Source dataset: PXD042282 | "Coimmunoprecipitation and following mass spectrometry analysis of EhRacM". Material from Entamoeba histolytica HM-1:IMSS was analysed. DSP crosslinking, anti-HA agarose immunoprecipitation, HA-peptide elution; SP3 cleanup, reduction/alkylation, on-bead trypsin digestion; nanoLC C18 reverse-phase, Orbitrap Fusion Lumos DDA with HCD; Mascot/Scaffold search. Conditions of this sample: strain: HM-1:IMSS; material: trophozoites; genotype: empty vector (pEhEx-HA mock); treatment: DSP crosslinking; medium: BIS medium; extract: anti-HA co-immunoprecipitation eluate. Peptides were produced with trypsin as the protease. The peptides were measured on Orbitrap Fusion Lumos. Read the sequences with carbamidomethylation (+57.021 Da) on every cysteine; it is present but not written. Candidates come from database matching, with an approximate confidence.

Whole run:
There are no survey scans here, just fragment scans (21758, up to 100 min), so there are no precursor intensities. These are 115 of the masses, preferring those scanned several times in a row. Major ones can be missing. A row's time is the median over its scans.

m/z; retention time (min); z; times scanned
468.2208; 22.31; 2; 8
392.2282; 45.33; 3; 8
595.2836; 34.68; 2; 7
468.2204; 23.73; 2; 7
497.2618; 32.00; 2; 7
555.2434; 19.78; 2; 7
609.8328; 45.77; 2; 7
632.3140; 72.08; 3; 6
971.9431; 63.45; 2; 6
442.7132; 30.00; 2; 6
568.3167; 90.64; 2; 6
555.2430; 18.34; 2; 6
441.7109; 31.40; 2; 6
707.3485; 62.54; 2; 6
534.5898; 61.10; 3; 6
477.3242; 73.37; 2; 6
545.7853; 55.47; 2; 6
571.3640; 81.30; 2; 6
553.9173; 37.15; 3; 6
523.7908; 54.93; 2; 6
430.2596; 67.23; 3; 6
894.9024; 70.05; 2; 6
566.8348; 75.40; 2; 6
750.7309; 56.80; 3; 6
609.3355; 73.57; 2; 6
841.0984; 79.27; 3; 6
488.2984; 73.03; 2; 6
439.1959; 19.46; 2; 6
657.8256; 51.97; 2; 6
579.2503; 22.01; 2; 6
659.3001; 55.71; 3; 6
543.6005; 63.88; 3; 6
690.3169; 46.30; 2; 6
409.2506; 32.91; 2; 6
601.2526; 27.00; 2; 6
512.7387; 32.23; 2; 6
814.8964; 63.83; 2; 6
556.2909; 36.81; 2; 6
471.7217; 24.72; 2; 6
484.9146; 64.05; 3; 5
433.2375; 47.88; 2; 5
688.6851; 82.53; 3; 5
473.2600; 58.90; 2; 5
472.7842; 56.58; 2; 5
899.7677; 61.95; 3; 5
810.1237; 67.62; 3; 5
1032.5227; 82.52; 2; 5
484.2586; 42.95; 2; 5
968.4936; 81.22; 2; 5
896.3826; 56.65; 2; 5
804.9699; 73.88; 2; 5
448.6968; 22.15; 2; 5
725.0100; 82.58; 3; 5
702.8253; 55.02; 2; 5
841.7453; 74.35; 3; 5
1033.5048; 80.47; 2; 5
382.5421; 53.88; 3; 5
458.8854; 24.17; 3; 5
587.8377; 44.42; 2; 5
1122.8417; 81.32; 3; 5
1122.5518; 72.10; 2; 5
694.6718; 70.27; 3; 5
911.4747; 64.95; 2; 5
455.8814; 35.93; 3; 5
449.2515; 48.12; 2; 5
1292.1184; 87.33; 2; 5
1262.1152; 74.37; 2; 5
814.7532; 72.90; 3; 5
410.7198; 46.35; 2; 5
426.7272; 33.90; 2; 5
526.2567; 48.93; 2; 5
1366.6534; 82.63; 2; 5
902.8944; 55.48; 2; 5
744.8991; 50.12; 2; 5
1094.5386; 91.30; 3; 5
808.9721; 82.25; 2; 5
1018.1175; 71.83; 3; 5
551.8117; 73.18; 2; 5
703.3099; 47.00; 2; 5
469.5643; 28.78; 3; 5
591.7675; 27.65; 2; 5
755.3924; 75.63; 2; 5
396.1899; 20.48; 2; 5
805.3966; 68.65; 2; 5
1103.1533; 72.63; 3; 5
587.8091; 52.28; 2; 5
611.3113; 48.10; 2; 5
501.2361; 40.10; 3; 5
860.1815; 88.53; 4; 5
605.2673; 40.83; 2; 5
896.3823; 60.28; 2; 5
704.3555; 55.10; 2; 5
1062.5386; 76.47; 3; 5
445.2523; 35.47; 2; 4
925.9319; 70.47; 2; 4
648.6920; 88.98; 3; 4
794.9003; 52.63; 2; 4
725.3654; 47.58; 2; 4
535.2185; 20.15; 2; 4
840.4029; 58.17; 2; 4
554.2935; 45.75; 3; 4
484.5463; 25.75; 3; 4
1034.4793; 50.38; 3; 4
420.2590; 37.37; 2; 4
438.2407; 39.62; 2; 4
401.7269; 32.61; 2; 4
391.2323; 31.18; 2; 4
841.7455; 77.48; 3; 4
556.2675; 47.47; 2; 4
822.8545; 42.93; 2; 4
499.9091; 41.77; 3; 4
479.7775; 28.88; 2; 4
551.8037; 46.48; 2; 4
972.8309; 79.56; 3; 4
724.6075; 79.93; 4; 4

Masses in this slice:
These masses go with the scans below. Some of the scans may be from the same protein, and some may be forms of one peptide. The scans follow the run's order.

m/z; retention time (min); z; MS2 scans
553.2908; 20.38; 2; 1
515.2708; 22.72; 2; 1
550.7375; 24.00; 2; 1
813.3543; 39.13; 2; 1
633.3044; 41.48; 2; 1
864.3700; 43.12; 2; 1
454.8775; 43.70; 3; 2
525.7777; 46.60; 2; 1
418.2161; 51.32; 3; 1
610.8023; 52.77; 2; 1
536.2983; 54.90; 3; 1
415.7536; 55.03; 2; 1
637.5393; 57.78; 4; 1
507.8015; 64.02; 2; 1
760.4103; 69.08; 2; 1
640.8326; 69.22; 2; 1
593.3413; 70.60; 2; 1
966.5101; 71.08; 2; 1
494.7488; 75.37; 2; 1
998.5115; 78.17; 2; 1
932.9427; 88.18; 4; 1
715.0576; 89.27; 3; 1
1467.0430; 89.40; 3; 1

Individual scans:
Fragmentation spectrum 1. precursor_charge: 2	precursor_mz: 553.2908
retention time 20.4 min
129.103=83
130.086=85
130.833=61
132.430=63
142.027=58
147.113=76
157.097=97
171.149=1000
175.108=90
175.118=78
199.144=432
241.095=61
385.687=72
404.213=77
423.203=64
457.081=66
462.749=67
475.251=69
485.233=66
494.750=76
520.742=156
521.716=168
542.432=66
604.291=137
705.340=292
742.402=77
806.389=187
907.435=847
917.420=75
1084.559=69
Assignment: VVTTTEAQEK
Estimated probability: 0.99
Fragment matches: [(129.103, "y1-H2O"), (130.086, "y1-NH3"), (147.113, "y1"), (171.149, "a2"), (199.144, "b2"), (404.213, "y3"), (475.251, "y4"), (494.750, "y9-H2O^2+"), (604.291, "y5"), (705.340, "y6"), (806.389, "y7"), (907.435, "y8")]

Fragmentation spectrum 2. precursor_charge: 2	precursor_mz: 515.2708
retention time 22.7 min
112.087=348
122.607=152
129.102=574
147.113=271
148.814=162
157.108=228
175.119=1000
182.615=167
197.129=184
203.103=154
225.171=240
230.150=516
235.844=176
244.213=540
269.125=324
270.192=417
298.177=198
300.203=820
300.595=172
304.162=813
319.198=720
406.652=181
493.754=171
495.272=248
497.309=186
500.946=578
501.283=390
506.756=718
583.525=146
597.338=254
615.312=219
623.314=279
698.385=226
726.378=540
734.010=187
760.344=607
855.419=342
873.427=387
Assignment: RLPTEEER
Estimated probability: 0.99
Fragment matches: [(112.087, "imm. R-NH3"), (157.108, "y1-H2O"), (175.119, "y1"), (270.192, "b2"), (304.162, "y2"), (506.756, "parent-NH3^2+"), (597.338, "b5"), (698.385, "a6"), (726.378, "b6"), (760.344, "y6"), (855.419, "b7"), (873.427, "y7")]

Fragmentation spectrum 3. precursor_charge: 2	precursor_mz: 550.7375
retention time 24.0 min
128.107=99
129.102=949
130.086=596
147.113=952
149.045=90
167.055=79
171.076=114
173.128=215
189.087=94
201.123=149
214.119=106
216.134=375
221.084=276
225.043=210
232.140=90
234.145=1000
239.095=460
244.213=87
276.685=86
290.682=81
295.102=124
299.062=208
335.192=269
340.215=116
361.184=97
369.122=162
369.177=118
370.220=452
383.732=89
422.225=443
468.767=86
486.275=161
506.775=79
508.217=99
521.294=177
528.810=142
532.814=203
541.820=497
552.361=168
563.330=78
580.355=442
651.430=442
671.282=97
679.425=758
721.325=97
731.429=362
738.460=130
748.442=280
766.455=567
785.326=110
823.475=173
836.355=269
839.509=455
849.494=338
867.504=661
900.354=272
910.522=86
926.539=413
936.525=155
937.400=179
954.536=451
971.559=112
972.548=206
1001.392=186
Assignment: VTDNYM[Oxidation]EGR
Estimated probability: 0.90
Fragment matches: [(173.128, "a2"), (201.123, "b2"), (232.140, "y2"), (361.184, "y3"), (508.217, "y4"), (671.282, "y5"), (721.325, "y6-CH4SO"), (785.326, "y6"), (836.355, "y7-CH4SO"), (900.354, "y7"), (937.400, "y8-CH4SO"), (1001.392, "y8")]
Likely also present: VNRPIVSTSK (2+, m/z 550.82): y1 147.113, b2 214.119, y2 234.145, y3 335.192, b3 370.220, y4 422.225, y5 521.294, b5 580.355, b6 679.425, y7 731.429, b7 766.455, b8 867.504, b9 954.536

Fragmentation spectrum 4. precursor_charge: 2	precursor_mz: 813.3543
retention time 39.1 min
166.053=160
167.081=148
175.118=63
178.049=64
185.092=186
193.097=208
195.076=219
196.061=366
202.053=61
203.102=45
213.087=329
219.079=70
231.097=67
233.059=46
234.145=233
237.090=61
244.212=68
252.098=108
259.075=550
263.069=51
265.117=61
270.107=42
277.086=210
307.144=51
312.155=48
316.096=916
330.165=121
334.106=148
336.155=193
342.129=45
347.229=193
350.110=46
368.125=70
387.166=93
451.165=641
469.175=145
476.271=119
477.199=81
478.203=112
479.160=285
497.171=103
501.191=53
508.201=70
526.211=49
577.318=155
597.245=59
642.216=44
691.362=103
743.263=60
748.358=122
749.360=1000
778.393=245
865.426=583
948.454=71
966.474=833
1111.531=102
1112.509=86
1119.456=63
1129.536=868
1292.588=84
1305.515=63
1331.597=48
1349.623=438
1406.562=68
Assignment: EM[Oxidation]GYYTSSNTELSK
Estimated probability: 0.99
Fragment matches: [(203.102, "internal TE-CO"), (213.087, "b2-CH4SO"), (231.097, "internal TE"), (234.145, "y2"), (259.075, "b2-H2O"), (265.117, "internal YT"), (270.107, "b3-CH4SO"), (277.086, "b2"), (312.155, "internal ELS-H2O"), (316.096, "b3-H2O"), (330.165, "internal ELS"), (334.106, "b3"), (347.229, "y3"), (368.125, "internal M[Oxidation]GY"), (469.175, "a4"), (476.271, "y4"), (479.160, "b4-H2O"), (497.171, "b4"), (577.318, "y5"), (642.216, "b5-H2O"), (691.362, "y6"), (743.263, "b6-H2O"), (778.393, "y7"), (865.426, "y8"), (948.454, "y9-H2O"), (966.474, "y9"), (1111.531, "y10-H2O"), (1112.509, "y10-NH3"), (1129.536, "y10"), (1349.623, "y12")]

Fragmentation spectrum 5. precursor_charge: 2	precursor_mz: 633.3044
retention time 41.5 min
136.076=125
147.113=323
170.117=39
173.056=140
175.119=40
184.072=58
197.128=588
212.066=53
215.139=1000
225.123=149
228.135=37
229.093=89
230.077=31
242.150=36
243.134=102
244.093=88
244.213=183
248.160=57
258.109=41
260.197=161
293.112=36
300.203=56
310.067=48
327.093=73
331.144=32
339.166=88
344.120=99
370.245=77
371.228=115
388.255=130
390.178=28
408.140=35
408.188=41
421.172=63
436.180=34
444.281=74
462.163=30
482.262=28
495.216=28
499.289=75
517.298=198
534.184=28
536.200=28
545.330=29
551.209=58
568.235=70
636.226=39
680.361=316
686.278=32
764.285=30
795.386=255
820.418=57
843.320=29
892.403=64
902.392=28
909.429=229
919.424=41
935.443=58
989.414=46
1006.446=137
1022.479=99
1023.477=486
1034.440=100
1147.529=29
Assignment: EINNDYEQLK
Estimated probability: 0.99
Fragment matches: [(136.076, "imm. Y"), (147.113, "y1"), (215.139, "a2"), (225.123, "b2-H2O"), (228.135, "internal IN"), (229.093, "internal NN"), (230.077, "internal ND"), (242.150, "internal QL"), (243.134, "b2"), (258.109, "internal EQ"), (260.197, "y2"), (293.112, "internal YE"), (339.166, "b3-H2O"), (344.120, "internal NND"), (370.245, "y3-H2O"), (371.228, "y3-NH3"), (388.255, "y3"), (408.140, "internal DYE"), (421.172, "internal YEQ"), (499.289, "y4-H2O"), (517.298, "y4"), (536.200, "internal DYEQ"), (568.235, "b5-H2O"), (680.361, "y5"), (795.386, "y6"), (892.403, "y7-NH3"), (909.429, "y7"), (1006.446, "y8-NH3"), (1023.477, "y8")]

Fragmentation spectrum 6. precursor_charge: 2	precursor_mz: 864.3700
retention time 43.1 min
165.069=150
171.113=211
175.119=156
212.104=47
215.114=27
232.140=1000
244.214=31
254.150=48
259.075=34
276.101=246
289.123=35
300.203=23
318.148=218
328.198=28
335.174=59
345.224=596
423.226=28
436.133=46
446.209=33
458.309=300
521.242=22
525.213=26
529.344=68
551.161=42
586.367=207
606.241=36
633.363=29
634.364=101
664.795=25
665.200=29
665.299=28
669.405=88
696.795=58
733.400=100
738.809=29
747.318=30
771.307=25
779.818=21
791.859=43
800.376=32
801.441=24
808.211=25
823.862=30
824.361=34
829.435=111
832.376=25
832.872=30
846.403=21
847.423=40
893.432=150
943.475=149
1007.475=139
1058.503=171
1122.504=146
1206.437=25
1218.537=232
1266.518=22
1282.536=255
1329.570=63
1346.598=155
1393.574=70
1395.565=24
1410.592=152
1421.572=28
Assignment: GIM[Oxidation]QCDNCM[Oxidation]GAIIGR
Estimated probability: 0.99
Fragment matches: [(171.113, "b2"), (175.119, "y1"), (215.114, "y2-NH3"), (232.140, "y2"), (254.150, "b3-CH4SO"), (276.101, "internal M[Oxidation]Q"), (318.148, "b3"), (328.198, "y3-NH3"), (345.224, "y3"), (436.133, "internal M[Oxidation]QC"), (446.209, "b4"), (458.309, "y4"), (529.344, "y5"), (551.161, "internal M[Oxidation]QCD"), (586.367, "y6"), (606.241, "b5"), (669.405, "y7-CH4SO"), (696.795, "y12-H2O^2+"), (733.400, "y7"), (771.307, "b7-CH4SO"), (829.435, "y8-CH4SO"), (832.376, "parent-CH4SO^2+"), (832.872, "parent-CH4SO^2+ M+1"), (893.432, "y8"), (943.475, "y9-CH4SO"), (1007.475, "y9"), (1058.503, "y10-CH4SO"), (1122.504, "y10"), (1206.437, "b11-CH4SO"), (1218.537, "y11-CH4SO"), (1282.536, "y11"), (1346.598, "y12-CH4SO"), (1393.574, "y12-NH3"), (1410.592, "y12")]

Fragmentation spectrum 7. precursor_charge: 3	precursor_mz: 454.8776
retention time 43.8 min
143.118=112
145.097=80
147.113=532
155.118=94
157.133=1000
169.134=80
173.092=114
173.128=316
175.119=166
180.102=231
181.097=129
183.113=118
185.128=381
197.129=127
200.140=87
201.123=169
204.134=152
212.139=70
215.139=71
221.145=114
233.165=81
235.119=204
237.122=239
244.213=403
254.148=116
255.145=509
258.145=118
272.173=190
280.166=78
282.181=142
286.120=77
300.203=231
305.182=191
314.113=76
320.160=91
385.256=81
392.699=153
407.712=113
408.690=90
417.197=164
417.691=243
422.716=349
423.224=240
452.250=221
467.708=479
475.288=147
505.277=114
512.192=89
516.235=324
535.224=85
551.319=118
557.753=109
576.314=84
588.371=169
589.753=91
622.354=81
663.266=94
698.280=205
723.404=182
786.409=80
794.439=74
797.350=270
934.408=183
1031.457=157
Assignment: ALM[Oxidation]PHVCDFEK
Estimated probability: 0.99
Fragment matches: [(147.113, "y1"), (157.133, "a2"), (185.128, "b2"), (258.145, "y2-H2O"), (423.224, "y3"), (467.708, "y7^2+"), (512.192, "internal HVCD"), (516.235, "y8^2+"), (557.753, "y9-CH4SO^2+"), (589.753, "y9^2+"), (698.280, "y5"), (797.350, "y6"), (934.408, "y7"), (1031.457, "y8")]

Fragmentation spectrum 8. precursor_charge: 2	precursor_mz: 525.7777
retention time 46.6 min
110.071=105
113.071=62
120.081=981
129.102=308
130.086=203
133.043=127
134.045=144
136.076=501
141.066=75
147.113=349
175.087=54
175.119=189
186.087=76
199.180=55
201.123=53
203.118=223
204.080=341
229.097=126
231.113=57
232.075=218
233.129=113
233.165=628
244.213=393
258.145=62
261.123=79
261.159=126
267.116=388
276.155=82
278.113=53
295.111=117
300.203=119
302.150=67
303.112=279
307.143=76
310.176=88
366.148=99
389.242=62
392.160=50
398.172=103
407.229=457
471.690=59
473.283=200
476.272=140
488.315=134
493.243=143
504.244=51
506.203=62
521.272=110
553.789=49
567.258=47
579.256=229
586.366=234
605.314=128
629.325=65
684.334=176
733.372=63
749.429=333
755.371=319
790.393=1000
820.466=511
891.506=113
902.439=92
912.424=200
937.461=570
Assignment: IFGQESLEK
Estimated probability: 0.99
Fragment matches: [(120.081, "imm. F"), (129.102, "y1-H2O"), (130.086, "y1-NH3"), (147.113, "y1"), (233.165, "a2"), (258.145, "y2-H2O"), (261.159, "b2"), (276.155, "y2"), (389.242, "y3"), (476.272, "y4"), (605.314, "y5"), (733.372, "y6"), (790.393, "y7"), (937.461, "y8")]
Likely also present: M[Oxidation]FAYNPYK (2+, m/z 525.24): b2 295.111, y2 310.176, b3 366.148, y3 407.229, y4 521.272, y5 684.334, y6 755.371, y7 902.439

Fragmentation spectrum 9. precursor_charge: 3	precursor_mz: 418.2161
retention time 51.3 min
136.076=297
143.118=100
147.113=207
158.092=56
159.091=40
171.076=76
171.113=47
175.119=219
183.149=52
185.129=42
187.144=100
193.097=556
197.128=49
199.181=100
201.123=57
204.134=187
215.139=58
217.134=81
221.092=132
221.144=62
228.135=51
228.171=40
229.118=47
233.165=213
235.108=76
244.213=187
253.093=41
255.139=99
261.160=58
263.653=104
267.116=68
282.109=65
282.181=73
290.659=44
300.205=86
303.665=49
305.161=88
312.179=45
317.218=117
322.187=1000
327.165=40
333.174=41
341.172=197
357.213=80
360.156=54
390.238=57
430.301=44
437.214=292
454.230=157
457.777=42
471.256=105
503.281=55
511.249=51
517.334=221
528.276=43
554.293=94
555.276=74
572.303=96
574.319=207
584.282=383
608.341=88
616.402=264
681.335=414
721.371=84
Assignment: KVENTPFDFR
Estimated probability: 0.99
Fragment matches: [(158.092, "y1-NH3"), (175.119, "y1"), (228.171, "b2"), (305.161, "y2-NH3"), (322.187, "y2"), (341.172, "y5^2+"), (357.213, "b3"), (360.156, "internal PFD"), (437.214, "y3"), (454.230, "b4-NH3"), (471.256, "b4"), (554.293, "b5-H2O"), (555.276, "b5-NH3"), (572.303, "b5"), (584.282, "y4"), (681.335, "y5")]
Likely also present: GYVSLIGK (2+, m/z 418.75): y1 147.113, y2 204.134, b2 221.092, y3 317.218, y4 430.301, y5 517.334, y6 616.402

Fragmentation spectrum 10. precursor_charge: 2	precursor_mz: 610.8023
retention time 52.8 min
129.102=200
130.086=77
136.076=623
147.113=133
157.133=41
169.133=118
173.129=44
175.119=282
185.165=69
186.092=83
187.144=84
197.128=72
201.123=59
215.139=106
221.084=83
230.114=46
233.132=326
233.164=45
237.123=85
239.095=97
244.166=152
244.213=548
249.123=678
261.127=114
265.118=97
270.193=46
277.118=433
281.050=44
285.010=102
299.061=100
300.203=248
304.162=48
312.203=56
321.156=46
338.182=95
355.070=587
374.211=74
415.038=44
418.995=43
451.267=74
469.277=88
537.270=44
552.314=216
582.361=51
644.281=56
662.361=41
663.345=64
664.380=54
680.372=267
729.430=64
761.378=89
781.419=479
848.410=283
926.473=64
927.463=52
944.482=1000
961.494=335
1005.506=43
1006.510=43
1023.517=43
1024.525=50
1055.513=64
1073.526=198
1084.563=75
Assignment: FEYTQTIYR
Estimated probability: 0.99
Fragment matches: [(136.076, "imm. Y"), (175.119, "y1"), (187.144, "internal TI-CO"), (197.128, "internal TI-H2O"), (215.139, "internal TI"), (230.114, "internal TQ"), (237.123, "internal YT-CO"), (249.123, "a2"), (265.118, "internal YT"), (277.118, "b2"), (321.156, "y2-NH3"), (338.182, "y2"), (451.267, "y3"), (537.270, "y8^2+"), (552.314, "y4"), (662.361, "y5-H2O"), (663.345, "y5-NH3"), (680.372, "y5"), (781.419, "y6"), (926.473, "y7-H2O"), (927.463, "y7-NH3"), (944.482, "y7"), (1055.513, "y8-H2O"), (1073.526, "y8")]
Likely also present: M[Oxidation]ILSNTLEER (2+, m/z 611.31): b2 261.127, y2 304.162, b3 374.211, y6 761.378, y7 848.410, y8 961.494

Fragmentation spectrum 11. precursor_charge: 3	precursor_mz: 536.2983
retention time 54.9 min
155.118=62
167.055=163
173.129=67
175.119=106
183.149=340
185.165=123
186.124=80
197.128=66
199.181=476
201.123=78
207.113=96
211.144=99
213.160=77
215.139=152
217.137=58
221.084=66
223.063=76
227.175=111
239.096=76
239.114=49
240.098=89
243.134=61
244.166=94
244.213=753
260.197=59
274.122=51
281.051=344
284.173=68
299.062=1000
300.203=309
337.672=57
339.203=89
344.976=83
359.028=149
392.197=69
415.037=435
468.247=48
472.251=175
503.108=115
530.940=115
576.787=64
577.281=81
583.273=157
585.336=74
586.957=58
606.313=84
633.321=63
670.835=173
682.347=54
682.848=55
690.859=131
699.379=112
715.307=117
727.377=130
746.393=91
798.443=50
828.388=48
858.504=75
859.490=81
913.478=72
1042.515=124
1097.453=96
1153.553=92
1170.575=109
Assignment: IIPIQEDVNISTHK
Estimated probability: 0.99
Fragment matches: [(199.181, "a2"), (227.175, "b2"), (284.173, "y2"), (339.203, "internal PIQ"), (468.247, "internal PIQE"), (472.251, "y4"), (576.787, "y10-H2O^2+"), (577.281, "y10-NH3^2+"), (583.273, "internal PIQED"), (585.336, "y5"), (682.347, "y6-NH3"), (690.859, "y12^2+"), (699.379, "y6"), (798.443, "y7"), (913.478, "y8"), (1042.515, "y9"), (1153.553, "y10-NH3"), (1170.575, "y10")]

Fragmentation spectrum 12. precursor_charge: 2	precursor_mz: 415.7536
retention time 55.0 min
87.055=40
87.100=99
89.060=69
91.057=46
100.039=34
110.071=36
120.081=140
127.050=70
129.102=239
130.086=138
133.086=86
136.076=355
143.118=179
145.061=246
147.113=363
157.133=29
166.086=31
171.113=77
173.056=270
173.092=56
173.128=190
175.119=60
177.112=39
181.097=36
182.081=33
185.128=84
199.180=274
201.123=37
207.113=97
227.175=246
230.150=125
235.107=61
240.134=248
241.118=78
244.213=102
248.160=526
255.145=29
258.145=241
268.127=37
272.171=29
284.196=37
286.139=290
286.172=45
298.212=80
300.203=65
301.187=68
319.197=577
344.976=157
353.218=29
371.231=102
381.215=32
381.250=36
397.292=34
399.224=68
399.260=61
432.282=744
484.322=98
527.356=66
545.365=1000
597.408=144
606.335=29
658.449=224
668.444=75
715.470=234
Assignment: unassigned

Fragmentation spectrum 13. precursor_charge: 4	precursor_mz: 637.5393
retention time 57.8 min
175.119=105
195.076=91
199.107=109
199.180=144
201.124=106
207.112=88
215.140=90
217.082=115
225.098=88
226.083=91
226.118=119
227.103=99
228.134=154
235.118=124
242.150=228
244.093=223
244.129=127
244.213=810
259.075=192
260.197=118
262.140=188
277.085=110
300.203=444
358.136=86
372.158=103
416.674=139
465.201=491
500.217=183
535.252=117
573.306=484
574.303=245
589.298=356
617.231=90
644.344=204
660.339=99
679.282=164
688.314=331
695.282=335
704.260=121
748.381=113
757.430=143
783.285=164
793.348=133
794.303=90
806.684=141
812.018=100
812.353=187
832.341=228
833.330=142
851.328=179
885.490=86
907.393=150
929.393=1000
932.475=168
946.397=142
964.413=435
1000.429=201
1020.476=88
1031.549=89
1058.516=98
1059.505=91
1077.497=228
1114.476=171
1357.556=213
Assignment: LGSGYDHSFIINENAPHCSWDK
Estimated probability: 0.99
Fragment matches: [(244.129, "y2-H2O"), (262.140, "y2"), (358.136, "internal NEN"), (372.158, "y9^3+"), (416.674, "y6^2+"), (465.201, "y7^2+"), (535.252, "y4"), (679.282, "y11^2+"), (695.282, "y5"), (783.285, "internal PHCSWD"), (812.018, "y21^3+"), (812.353, "y21^3+ M+1"), (832.341, "y6"), (929.393, "y7"), (946.397, "b9-H2O"), (964.413, "b9"), (1000.429, "y8"), (1077.497, "b10"), (1114.476, "y9"), (1357.556, "y11")]

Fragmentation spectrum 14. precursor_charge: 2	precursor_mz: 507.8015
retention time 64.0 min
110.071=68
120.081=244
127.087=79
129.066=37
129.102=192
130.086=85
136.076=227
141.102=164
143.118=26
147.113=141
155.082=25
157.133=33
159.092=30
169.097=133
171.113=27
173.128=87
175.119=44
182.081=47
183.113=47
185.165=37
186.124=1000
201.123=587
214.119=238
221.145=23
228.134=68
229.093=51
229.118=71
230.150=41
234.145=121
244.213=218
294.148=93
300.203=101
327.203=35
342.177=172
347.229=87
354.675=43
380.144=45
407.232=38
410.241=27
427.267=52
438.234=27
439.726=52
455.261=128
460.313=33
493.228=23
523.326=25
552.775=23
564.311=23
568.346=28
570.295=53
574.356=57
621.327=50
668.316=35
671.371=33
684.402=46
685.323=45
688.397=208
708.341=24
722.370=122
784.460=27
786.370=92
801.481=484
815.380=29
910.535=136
Assignment: NVLNNLLSK
Estimated probability: 0.99
Fragment matches: [(129.102, "y1-H2O"), (130.086, "y1-NH3"), (147.113, "y1"), (186.124, "a2"), (214.119, "b2"), (234.145, "y2"), (327.203, "b3"), (342.177, "internal LNN"), (347.229, "y3"), (455.261, "internal LNNL"), (460.313, "y4"), (574.356, "y5"), (671.371, "y6-NH3"), (688.397, "y6"), (784.460, "y7-NH3"), (801.481, "y7")]

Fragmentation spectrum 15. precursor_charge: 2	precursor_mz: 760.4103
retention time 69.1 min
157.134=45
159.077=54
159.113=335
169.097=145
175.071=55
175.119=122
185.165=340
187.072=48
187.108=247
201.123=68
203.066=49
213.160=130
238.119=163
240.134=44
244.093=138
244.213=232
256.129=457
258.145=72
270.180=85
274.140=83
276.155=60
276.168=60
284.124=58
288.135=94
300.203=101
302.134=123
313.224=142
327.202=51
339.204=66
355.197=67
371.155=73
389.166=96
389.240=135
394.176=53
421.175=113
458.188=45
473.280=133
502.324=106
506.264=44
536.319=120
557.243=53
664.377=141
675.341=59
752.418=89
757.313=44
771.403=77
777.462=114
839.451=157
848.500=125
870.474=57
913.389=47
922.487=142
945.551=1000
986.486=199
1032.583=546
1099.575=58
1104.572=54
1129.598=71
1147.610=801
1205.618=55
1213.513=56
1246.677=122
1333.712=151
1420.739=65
Assignment: VSSVDSPALQFITR
Estimated probability: 0.99
Fragment matches: [(159.113, "a2"), (169.097, "b2-H2O"), (175.071, "internal SS"), (175.119, "y1"), (187.108, "b2"), (203.066, "internal DS"), (256.129, "b3-H2O"), (274.140, "b3"), (276.168, "y2"), (284.124, "internal SVD-H2O"), (302.134, "internal SVD"), (355.197, "b4-H2O"), (371.155, "internal DSPA"), (389.166, "internal SSVD"), (473.280, "y8^2+"), (536.319, "y4"), (664.377, "y5"), (777.462, "y6"), (848.500, "y7"), (945.551, "y8"), (1032.583, "y9"), (1129.598, "y10-H2O"), (1147.610, "y10"), (1246.677, "y11"), (1333.712, "y12"), (1420.739, "y13")]
Likely also present: ASFFGVFDGHGGDQVAEYCSK (3+, m/z 760.00): b2 159.077, y3 394.176, y4 557.243, y6 757.313, y11 1213.513

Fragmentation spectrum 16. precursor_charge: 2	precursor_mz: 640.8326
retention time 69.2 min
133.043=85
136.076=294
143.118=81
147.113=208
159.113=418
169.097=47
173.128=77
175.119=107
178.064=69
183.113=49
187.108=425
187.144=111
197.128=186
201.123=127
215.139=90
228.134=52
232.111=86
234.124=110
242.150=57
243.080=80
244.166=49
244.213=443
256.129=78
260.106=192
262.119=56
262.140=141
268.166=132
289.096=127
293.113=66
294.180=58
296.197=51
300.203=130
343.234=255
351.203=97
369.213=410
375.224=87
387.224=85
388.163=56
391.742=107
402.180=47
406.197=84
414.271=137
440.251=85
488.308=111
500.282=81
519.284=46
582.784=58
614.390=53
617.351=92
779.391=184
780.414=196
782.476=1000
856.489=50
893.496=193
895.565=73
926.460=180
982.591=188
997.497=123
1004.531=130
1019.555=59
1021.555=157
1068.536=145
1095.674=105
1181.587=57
Assignment: VCQLYELLDK
Estimated probability: 0.99
Fragment matches: [(133.043, "imm. C(cam)"), (136.076, "imm. Y"), (147.113, "y1"), (232.111, "a2"), (260.106, "b2"), (262.140, "y2"), (375.224, "y3"), (388.163, "b3"), (402.180, "internal CQL"), (406.197, "internal LYE"), (488.308, "y4"), (519.284, "internal LYEL"), (582.784, "y9-NH3^2+"), (617.351, "y5"), (780.414, "y6"), (893.496, "y7"), (1004.531, "y8-NH3"), (1021.555, "y8"), (1181.587, "y9")]
Likely also present: SVLSIPASIAPVK (2+, m/z 641.39): b2 187.108, y3 343.234, b4 387.224, y4 414.271, y6 614.390, y8 782.476, y9 895.565, y10 982.591, y11 1095.674

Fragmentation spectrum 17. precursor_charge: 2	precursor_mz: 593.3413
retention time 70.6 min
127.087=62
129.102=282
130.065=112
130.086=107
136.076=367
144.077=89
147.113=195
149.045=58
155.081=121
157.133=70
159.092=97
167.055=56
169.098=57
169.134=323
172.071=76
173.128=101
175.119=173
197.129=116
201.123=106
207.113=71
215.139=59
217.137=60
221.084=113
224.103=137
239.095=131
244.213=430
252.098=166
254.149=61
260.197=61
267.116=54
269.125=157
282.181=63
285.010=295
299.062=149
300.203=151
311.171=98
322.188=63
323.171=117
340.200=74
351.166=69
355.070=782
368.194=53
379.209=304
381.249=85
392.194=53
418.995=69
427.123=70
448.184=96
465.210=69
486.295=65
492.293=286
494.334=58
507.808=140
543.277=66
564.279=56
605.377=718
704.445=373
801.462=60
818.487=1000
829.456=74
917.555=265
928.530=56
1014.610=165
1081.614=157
Assignment: NGPVNVLIGFR
Estimated probability: 0.99
Fragment matches: [(127.087, "internal GP-CO"), (144.077, "a2"), (155.081, "internal GP"), (169.134, "internal PV-CO"), (172.071, "b2"), (175.119, "y1"), (197.129, "internal PV"), (252.098, "b3-NH3"), (254.149, "internal GPV"), (269.125, "b3"), (311.171, "internal PVN"), (322.188, "y2"), (340.200, "a4"), (351.166, "b4-NH3"), (368.194, "b4"), (379.209, "y3"), (465.210, "b5-NH3"), (492.293, "y4"), (507.808, "y9^2+"), (564.279, "b6-NH3"), (605.377, "y5"), (704.445, "y6"), (801.462, "y7-NH3"), (818.487, "y7"), (917.555, "y8"), (1014.610, "y9")]

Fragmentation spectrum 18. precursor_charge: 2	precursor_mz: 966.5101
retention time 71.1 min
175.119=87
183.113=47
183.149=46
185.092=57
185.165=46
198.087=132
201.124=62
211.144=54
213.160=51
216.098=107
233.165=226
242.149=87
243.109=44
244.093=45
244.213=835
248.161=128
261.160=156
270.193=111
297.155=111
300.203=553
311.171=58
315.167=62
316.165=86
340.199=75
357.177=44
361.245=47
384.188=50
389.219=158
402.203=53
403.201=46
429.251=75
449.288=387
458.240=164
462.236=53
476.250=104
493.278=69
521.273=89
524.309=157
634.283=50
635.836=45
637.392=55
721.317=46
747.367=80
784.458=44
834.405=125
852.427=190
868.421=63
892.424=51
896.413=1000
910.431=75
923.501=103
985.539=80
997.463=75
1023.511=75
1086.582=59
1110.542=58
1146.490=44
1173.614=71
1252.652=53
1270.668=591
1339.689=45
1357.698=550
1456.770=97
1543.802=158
Assignment: FLQSVSPSTGGSFIYITK
Estimated probability: 0.99
Fragment matches: [(198.087, "internal TGG-H2O"), (216.098, "internal TGG"), (233.165, "a2"), (248.161, "y2"), (261.160, "b2"), (297.155, "internal QSV-H2O"), (315.167, "internal QSV"), (361.245, "y3"), (389.219, "b3"), (458.240, "b4-H2O"), (476.250, "b4"), (524.309, "y4"), (635.836, "y12^2+"), (637.392, "y5"), (784.458, "y6"), (985.539, "y9"), (1086.582, "y10"), (1173.614, "y11"), (1252.652, "y12-H2O"), (1270.668, "y12"), (1339.689, "y13-H2O"), (1357.698, "y13"), (1456.770, "y14"), (1543.802, "y15")]

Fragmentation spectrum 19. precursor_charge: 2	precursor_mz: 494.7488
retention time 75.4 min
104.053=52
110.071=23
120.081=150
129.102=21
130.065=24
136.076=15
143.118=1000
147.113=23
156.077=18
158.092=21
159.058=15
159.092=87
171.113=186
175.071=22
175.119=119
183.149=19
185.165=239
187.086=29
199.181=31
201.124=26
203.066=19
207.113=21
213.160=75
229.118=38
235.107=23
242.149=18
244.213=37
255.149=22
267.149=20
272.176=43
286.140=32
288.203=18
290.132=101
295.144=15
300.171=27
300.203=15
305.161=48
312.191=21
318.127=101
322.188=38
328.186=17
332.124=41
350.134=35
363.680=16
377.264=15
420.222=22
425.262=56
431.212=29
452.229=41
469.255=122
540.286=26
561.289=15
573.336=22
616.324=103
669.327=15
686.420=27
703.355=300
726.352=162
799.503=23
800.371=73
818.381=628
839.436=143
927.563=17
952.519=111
Assignment: GIDSFFFR
Estimated probability: 0.99
Fragment matches: [(120.081, "imm. F"), (143.118, "a2"), (158.092, "y1-NH3"), (171.113, "b2"), (175.071, "internal DS-CO"), (175.119, "y1"), (201.124, "internal ID-CO"), (203.066, "internal DS"), (207.113, "internal SF-CO"), (229.118, "internal ID"), (235.107, "internal SF"), (267.149, "internal FF-CO"), (286.140, "b3"), (295.144, "internal FF"), (305.161, "y2-NH3"), (322.188, "y2"), (332.124, "internal DSF-H2O"), (350.134, "internal DSF"), (452.229, "y3-NH3"), (469.255, "y3"), (616.324, "y4"), (703.355, "y5"), (800.371, "y6-H2O"), (818.381, "y6")]
Likely also present: LVMWLLGEDHIR (3+, m/z 494.60): b2 213.160, y2 288.203, y3 425.262, y4 540.286, y5 669.327, y6 726.352, y7 839.436, y8 952.519

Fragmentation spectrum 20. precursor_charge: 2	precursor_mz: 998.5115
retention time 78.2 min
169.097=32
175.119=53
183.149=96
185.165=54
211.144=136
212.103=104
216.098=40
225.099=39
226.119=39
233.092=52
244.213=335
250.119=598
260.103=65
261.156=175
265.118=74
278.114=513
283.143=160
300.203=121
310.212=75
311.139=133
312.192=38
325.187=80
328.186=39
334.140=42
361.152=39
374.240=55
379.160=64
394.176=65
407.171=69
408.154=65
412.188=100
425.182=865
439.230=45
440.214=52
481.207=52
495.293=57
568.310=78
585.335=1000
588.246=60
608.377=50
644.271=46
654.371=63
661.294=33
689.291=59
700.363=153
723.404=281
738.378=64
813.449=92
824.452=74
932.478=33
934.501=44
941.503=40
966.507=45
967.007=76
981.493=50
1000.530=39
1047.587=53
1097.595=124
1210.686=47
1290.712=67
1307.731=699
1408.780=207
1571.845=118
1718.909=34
Assignment: NYFYTPLVGQLDPNINK
Estimated probability: 0.99
Fragment matches: [(183.149, "internal PL-CO"), (211.144, "internal PL"), (212.103, "internal PN"), (250.119, "a2"), (260.103, "b2-H2O"), (261.156, "y2"), (265.118, "internal YT"), (278.114, "b2"), (283.143, "internal YF-CO"), (310.212, "internal PLV"), (311.139, "internal YF"), (312.192, "internal TPL"), (325.187, "internal PNI"), (374.240, "y3"), (394.176, "internal FYT-H2O"), (407.171, "b3-H2O"), (408.154, "b3-NH3"), (412.188, "internal FYT"), (425.182, "b3"), (439.230, "internal PNIN"), (440.214, "internal LDPN"), (495.293, "internal PLVGQ"), (568.310, "y5-NH3"), (585.335, "y5"), (588.246, "b4"), (608.377, "internal PLVGQL"), (654.371, "y12^2+"), (661.294, "a5"), (689.291, "b5"), (700.363, "y6"), (813.449, "y7"), (932.478, "y16-H2O^2+"), (941.503, "y8"), (981.493, "y9-NH3"), (1097.595, "y10"), (1210.686, "y11"), (1290.712, "y12-NH3"), (1307.731, "y12"), (1408.780, "y13"), (1571.845, "y14"), (1718.909, "y15")]

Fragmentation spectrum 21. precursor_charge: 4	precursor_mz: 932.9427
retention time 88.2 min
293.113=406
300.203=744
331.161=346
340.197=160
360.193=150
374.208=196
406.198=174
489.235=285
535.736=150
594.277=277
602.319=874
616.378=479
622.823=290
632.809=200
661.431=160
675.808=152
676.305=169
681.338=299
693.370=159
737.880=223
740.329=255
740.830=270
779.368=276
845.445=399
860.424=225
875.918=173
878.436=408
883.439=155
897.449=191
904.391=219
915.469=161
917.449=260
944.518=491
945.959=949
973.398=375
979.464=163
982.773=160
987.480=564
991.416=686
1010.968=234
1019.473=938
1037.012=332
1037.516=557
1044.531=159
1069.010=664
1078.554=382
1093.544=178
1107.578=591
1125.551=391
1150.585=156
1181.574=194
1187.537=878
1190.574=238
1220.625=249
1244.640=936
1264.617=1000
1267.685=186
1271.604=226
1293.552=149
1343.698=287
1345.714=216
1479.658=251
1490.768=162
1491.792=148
Assignment: SVEDKDETSPVYELVM[Oxidation]GNNDFVHYVNDIINTR
Estimated probability: 0.99
Fragment matches: [(293.113, "internal YE"), (360.193, "internal PVY"), (406.198, "internal YEL"), (489.235, "internal PVYE"), (535.736, "b10-H2O^2+"), (594.277, "b11^2+"), (602.319, "internal PVYEL"), (616.378, "y5"), (622.823, "y10^2+"), (675.808, "b12^2+"), (676.305, "b12^2+ M+1"), (740.329, "b13^2+"), (740.830, "b13^2+ M+1"), (845.445, "y7"), (860.424, "y14^2+"), (904.391, "b8"), (917.449, "y15^2+"), (944.518, "y8"), (945.959, "y16^2+"), (973.398, "b9-H2O"), (987.480, "y17-CH4SO^2+"), (991.416, "b9"), (1010.968, "y17-NH3^2+"), (1019.473, "y17^2+"), (1037.012, "y18-CH4SO^2+"), (1037.516, "y18-CH4SO^2+ M+1"), (1069.010, "y18^2+"), (1107.578, "y9"), (1125.551, "y19^2+"), (1187.537, "b11"), (1244.640, "y10"), (1271.604, "y21^2+"), (1343.698, "y11"), (1479.658, "b13"), (1490.768, "y12")]

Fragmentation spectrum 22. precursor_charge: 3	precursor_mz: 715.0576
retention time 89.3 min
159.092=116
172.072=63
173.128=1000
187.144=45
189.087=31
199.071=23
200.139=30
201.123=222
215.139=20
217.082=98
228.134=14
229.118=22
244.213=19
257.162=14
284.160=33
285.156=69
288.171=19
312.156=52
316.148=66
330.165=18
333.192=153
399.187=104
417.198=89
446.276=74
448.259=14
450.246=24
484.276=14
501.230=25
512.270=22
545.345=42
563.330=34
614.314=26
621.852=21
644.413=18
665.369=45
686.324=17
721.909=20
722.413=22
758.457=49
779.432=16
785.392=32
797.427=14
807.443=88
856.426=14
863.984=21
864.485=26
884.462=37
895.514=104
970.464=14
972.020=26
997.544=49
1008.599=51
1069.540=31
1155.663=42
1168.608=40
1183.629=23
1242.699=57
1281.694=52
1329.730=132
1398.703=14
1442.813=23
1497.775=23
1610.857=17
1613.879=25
Assignment: SIDTIGNISSFIHNVVLWK
Estimated probability: 0.99
Fragment matches: [(159.092, "imm. W"), (172.072, "internal GN"), (173.128, "a2"), (187.144, "internal TI-CO"), (189.087, "internal DT-CO"), (199.071, "internal DT-H2O"), (200.139, "internal NI-CO"), (201.123, "b2"), (215.139, "internal TI"), (217.082, "internal DT"), (228.134, "internal NI"), (229.118, "internal ID"), (285.156, "internal IGN"), (312.156, "internal IDT-H2O"), (316.148, "b3"), (330.165, "internal IDT"), (333.192, "y2"), (399.187, "b4-H2O"), (417.198, "b4"), (446.276, "y3"), (448.259, "y7^2+"), (450.246, "internal HNVV"), (512.270, "b5-H2O"), (545.345, "y4"), (621.852, "y10^2+"), (644.413, "y5"), (665.369, "y11^2+"), (721.909, "y12^2+"), (722.413, "y12^2+ M+1"), (758.457, "y6"), (807.443, "y14^2+"), (863.984, "y15^2+"), (864.485, "y15^2+ M+1"), (895.514, "y7"), (972.020, "y17^2+"), (1008.599, "y8"), (1155.663, "y9"), (1242.699, "y10"), (1329.730, "y11"), (1442.813, "y12"), (1613.879, "y14")]

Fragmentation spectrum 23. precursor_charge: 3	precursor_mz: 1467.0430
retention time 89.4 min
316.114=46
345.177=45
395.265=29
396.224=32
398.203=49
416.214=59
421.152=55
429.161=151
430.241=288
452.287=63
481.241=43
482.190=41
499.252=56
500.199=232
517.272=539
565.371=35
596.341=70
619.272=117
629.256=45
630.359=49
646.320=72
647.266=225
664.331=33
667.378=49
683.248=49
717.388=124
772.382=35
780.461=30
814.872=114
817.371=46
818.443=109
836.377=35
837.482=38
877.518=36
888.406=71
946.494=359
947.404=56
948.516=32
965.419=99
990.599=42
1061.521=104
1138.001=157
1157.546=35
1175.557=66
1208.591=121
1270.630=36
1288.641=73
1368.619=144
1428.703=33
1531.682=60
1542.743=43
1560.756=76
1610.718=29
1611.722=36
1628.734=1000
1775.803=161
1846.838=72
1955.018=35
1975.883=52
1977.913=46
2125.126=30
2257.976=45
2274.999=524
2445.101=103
Assignment: SSVAATFGDEPILGTNPLAIGIPSDEAFPYCFDGATSISPTGR
Estimated probability: 0.90
Fragment matches: [(316.114, "internal DEA"), (345.177, "b4"), (395.265, "internal PLAI"), (396.224, "internal NPLA"), (398.203, "b5-H2O"), (416.214, "b5"), (421.152, "internal PYC"), (429.161, "internal PSDE"), (430.241, "y4"), (452.287, "internal PLAIG"), (499.252, "b6-H2O"), (500.199, "internal PSDEA"), (517.272, "y5"), (565.371, "internal PLAIGI"), (596.341, "internal PILGTN"), (630.359, "y6"), (646.320, "b7-H2O"), (647.266, "internal PSDEAF"), (664.331, "b7"), (683.248, "internal PYCFD"), (717.388, "y7"), (814.872, "y15^2+"), (818.443, "y8"), (836.377, "b9"), (888.406, "y16^2+"), (946.494, "y10"), (947.404, "b10-H2O"), (965.419, "b10"), (1061.521, "y11"), (1138.001, "y21^2+"), (1157.546, "b12-H2O"), (1175.557, "b12"), (1208.591, "y12"), (1270.630, "b13-H2O"), (1288.641, "b13"), (1368.619, "y13"), (1428.703, "b15-H2O"), (1531.682, "y14"), (1542.743, "b16-H2O"), (1560.756, "b16"), (1610.718, "y15-H2O"), (1611.722, "y15-NH3"), (1628.734, "y15"), (1775.803, "y16"), (1846.838, "y17"), (1955.018, "b20"), (1975.883, "y18"), (2125.126, "b22"), (2257.976, "y21-NH3"), (2274.999, "y21"), (2445.101, "y23")]

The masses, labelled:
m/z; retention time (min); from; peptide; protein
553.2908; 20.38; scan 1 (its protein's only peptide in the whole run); VVTTTEAQEK; Rab family GTPase (A0A8U0WPK7) (rests on one peptide)
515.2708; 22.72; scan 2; RLPTEEER; Uncharacterized protein (C4M6A5)
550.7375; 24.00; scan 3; VTDNYM[Oxidation]EGR; Uncharacterized protein (C4M6A5)
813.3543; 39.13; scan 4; EM[Oxidation]GYYTSSNTELSK; Cullin family profile domain-containing protein (C4M646)
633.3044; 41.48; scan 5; EINNDYEQLK; Aldose 1-epimerase (A0A8U0WNW4)
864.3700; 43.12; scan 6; GIM[Oxidation]QCDNCM[Oxidation]GAIIGR; Aldose 1-epimerase (A0A8U0WNW4)
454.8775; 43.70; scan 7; ALM[Oxidation]PHVCDFEK; Uncharacterized protein (C4LTT1)
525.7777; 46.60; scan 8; IFGQESLEK; Cullin family profile domain-containing protein (C4M646)
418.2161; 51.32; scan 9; KVENTPFDFR; Aldose 1-epimerase (A0A8U0WNW4)
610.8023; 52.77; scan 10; FEYTQTIYR; Cullin family profile domain-containing protein (C4M646)
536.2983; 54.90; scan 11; IIPIQEDVNISTHK; Cullin family profile domain-containing protein (C4M646)
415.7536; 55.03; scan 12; not assigned; -
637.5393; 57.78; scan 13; LGSGYDHSFIINENAPHCSWDK; Aldose 1-epimerase (A0A8U0WNW4)
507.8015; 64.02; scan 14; NVLNNLLSK; Cullin family profile domain-containing protein (C4M646)
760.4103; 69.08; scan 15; VSSVDSPALQFITR; Uncharacterized protein (C4LTT1)
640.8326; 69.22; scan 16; VCQLYELLDK; Cullin family profile domain-containing protein (C4M646)
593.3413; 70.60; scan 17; NGPVNVLIGFR; Aldose 1-epimerase (A0A8U0WNW4)
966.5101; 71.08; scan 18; FLQSVSPSTGGSFIYITK; Cullin family profile domain-containing protein (C4M646)
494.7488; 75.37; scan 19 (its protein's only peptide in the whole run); GIDSFFFR; Eukaryotic translation initiation factor 4E, putative (C4M2F7) (rests on one peptide)
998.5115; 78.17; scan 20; NYFYTPLVGQLDPNINK; Cullin family profile domain-containing protein (C4M646)
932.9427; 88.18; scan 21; SVEDKDETSPVYELVM[Oxidation]GNNDFVHYVNDIINTR; Uncharacterized protein (C4LTT1)
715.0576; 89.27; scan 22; SIDTIGNISSFIHNVVLWK; Uncharacterized protein (C4LTT1)
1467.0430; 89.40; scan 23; SSVAATFGDEPILGTNPLAIGIPSDEAFPYCFDGATSISPTGR; -

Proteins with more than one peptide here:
- Scans 2 and 3: 2 peptides of Uncharacterized protein (EHI_082540, C4M6A5). These scans cover residues 406-414 and 1055-1062 of its 1124 residues.
- Scans 4, 8, 10, 11, 14, 16, 18 and 20: 8 peptides of Cullin family profile domain-containing protein (EHI_179950, C4M646). These scans cover residues 44-53, 127-157, 235-243, 256-264, 322-330, 385-402 and 545-558 of its 639 residues.
- Scans 5, 6, 9, 13 and 17: 5 peptides of Aldose 1-epimerase (EHI_094090, A0A8U0WNW4). These scans cover residues 49-59, 63-77, 213-222 and 230-261 of its 341 residues.
- Scans 7, 15, 21 and 22: 4 peptides of Uncharacterized protein (EHI_050590, C4LTT1). These scans cover residues 203-235, 289-299 and 421-452 of its 500 residues.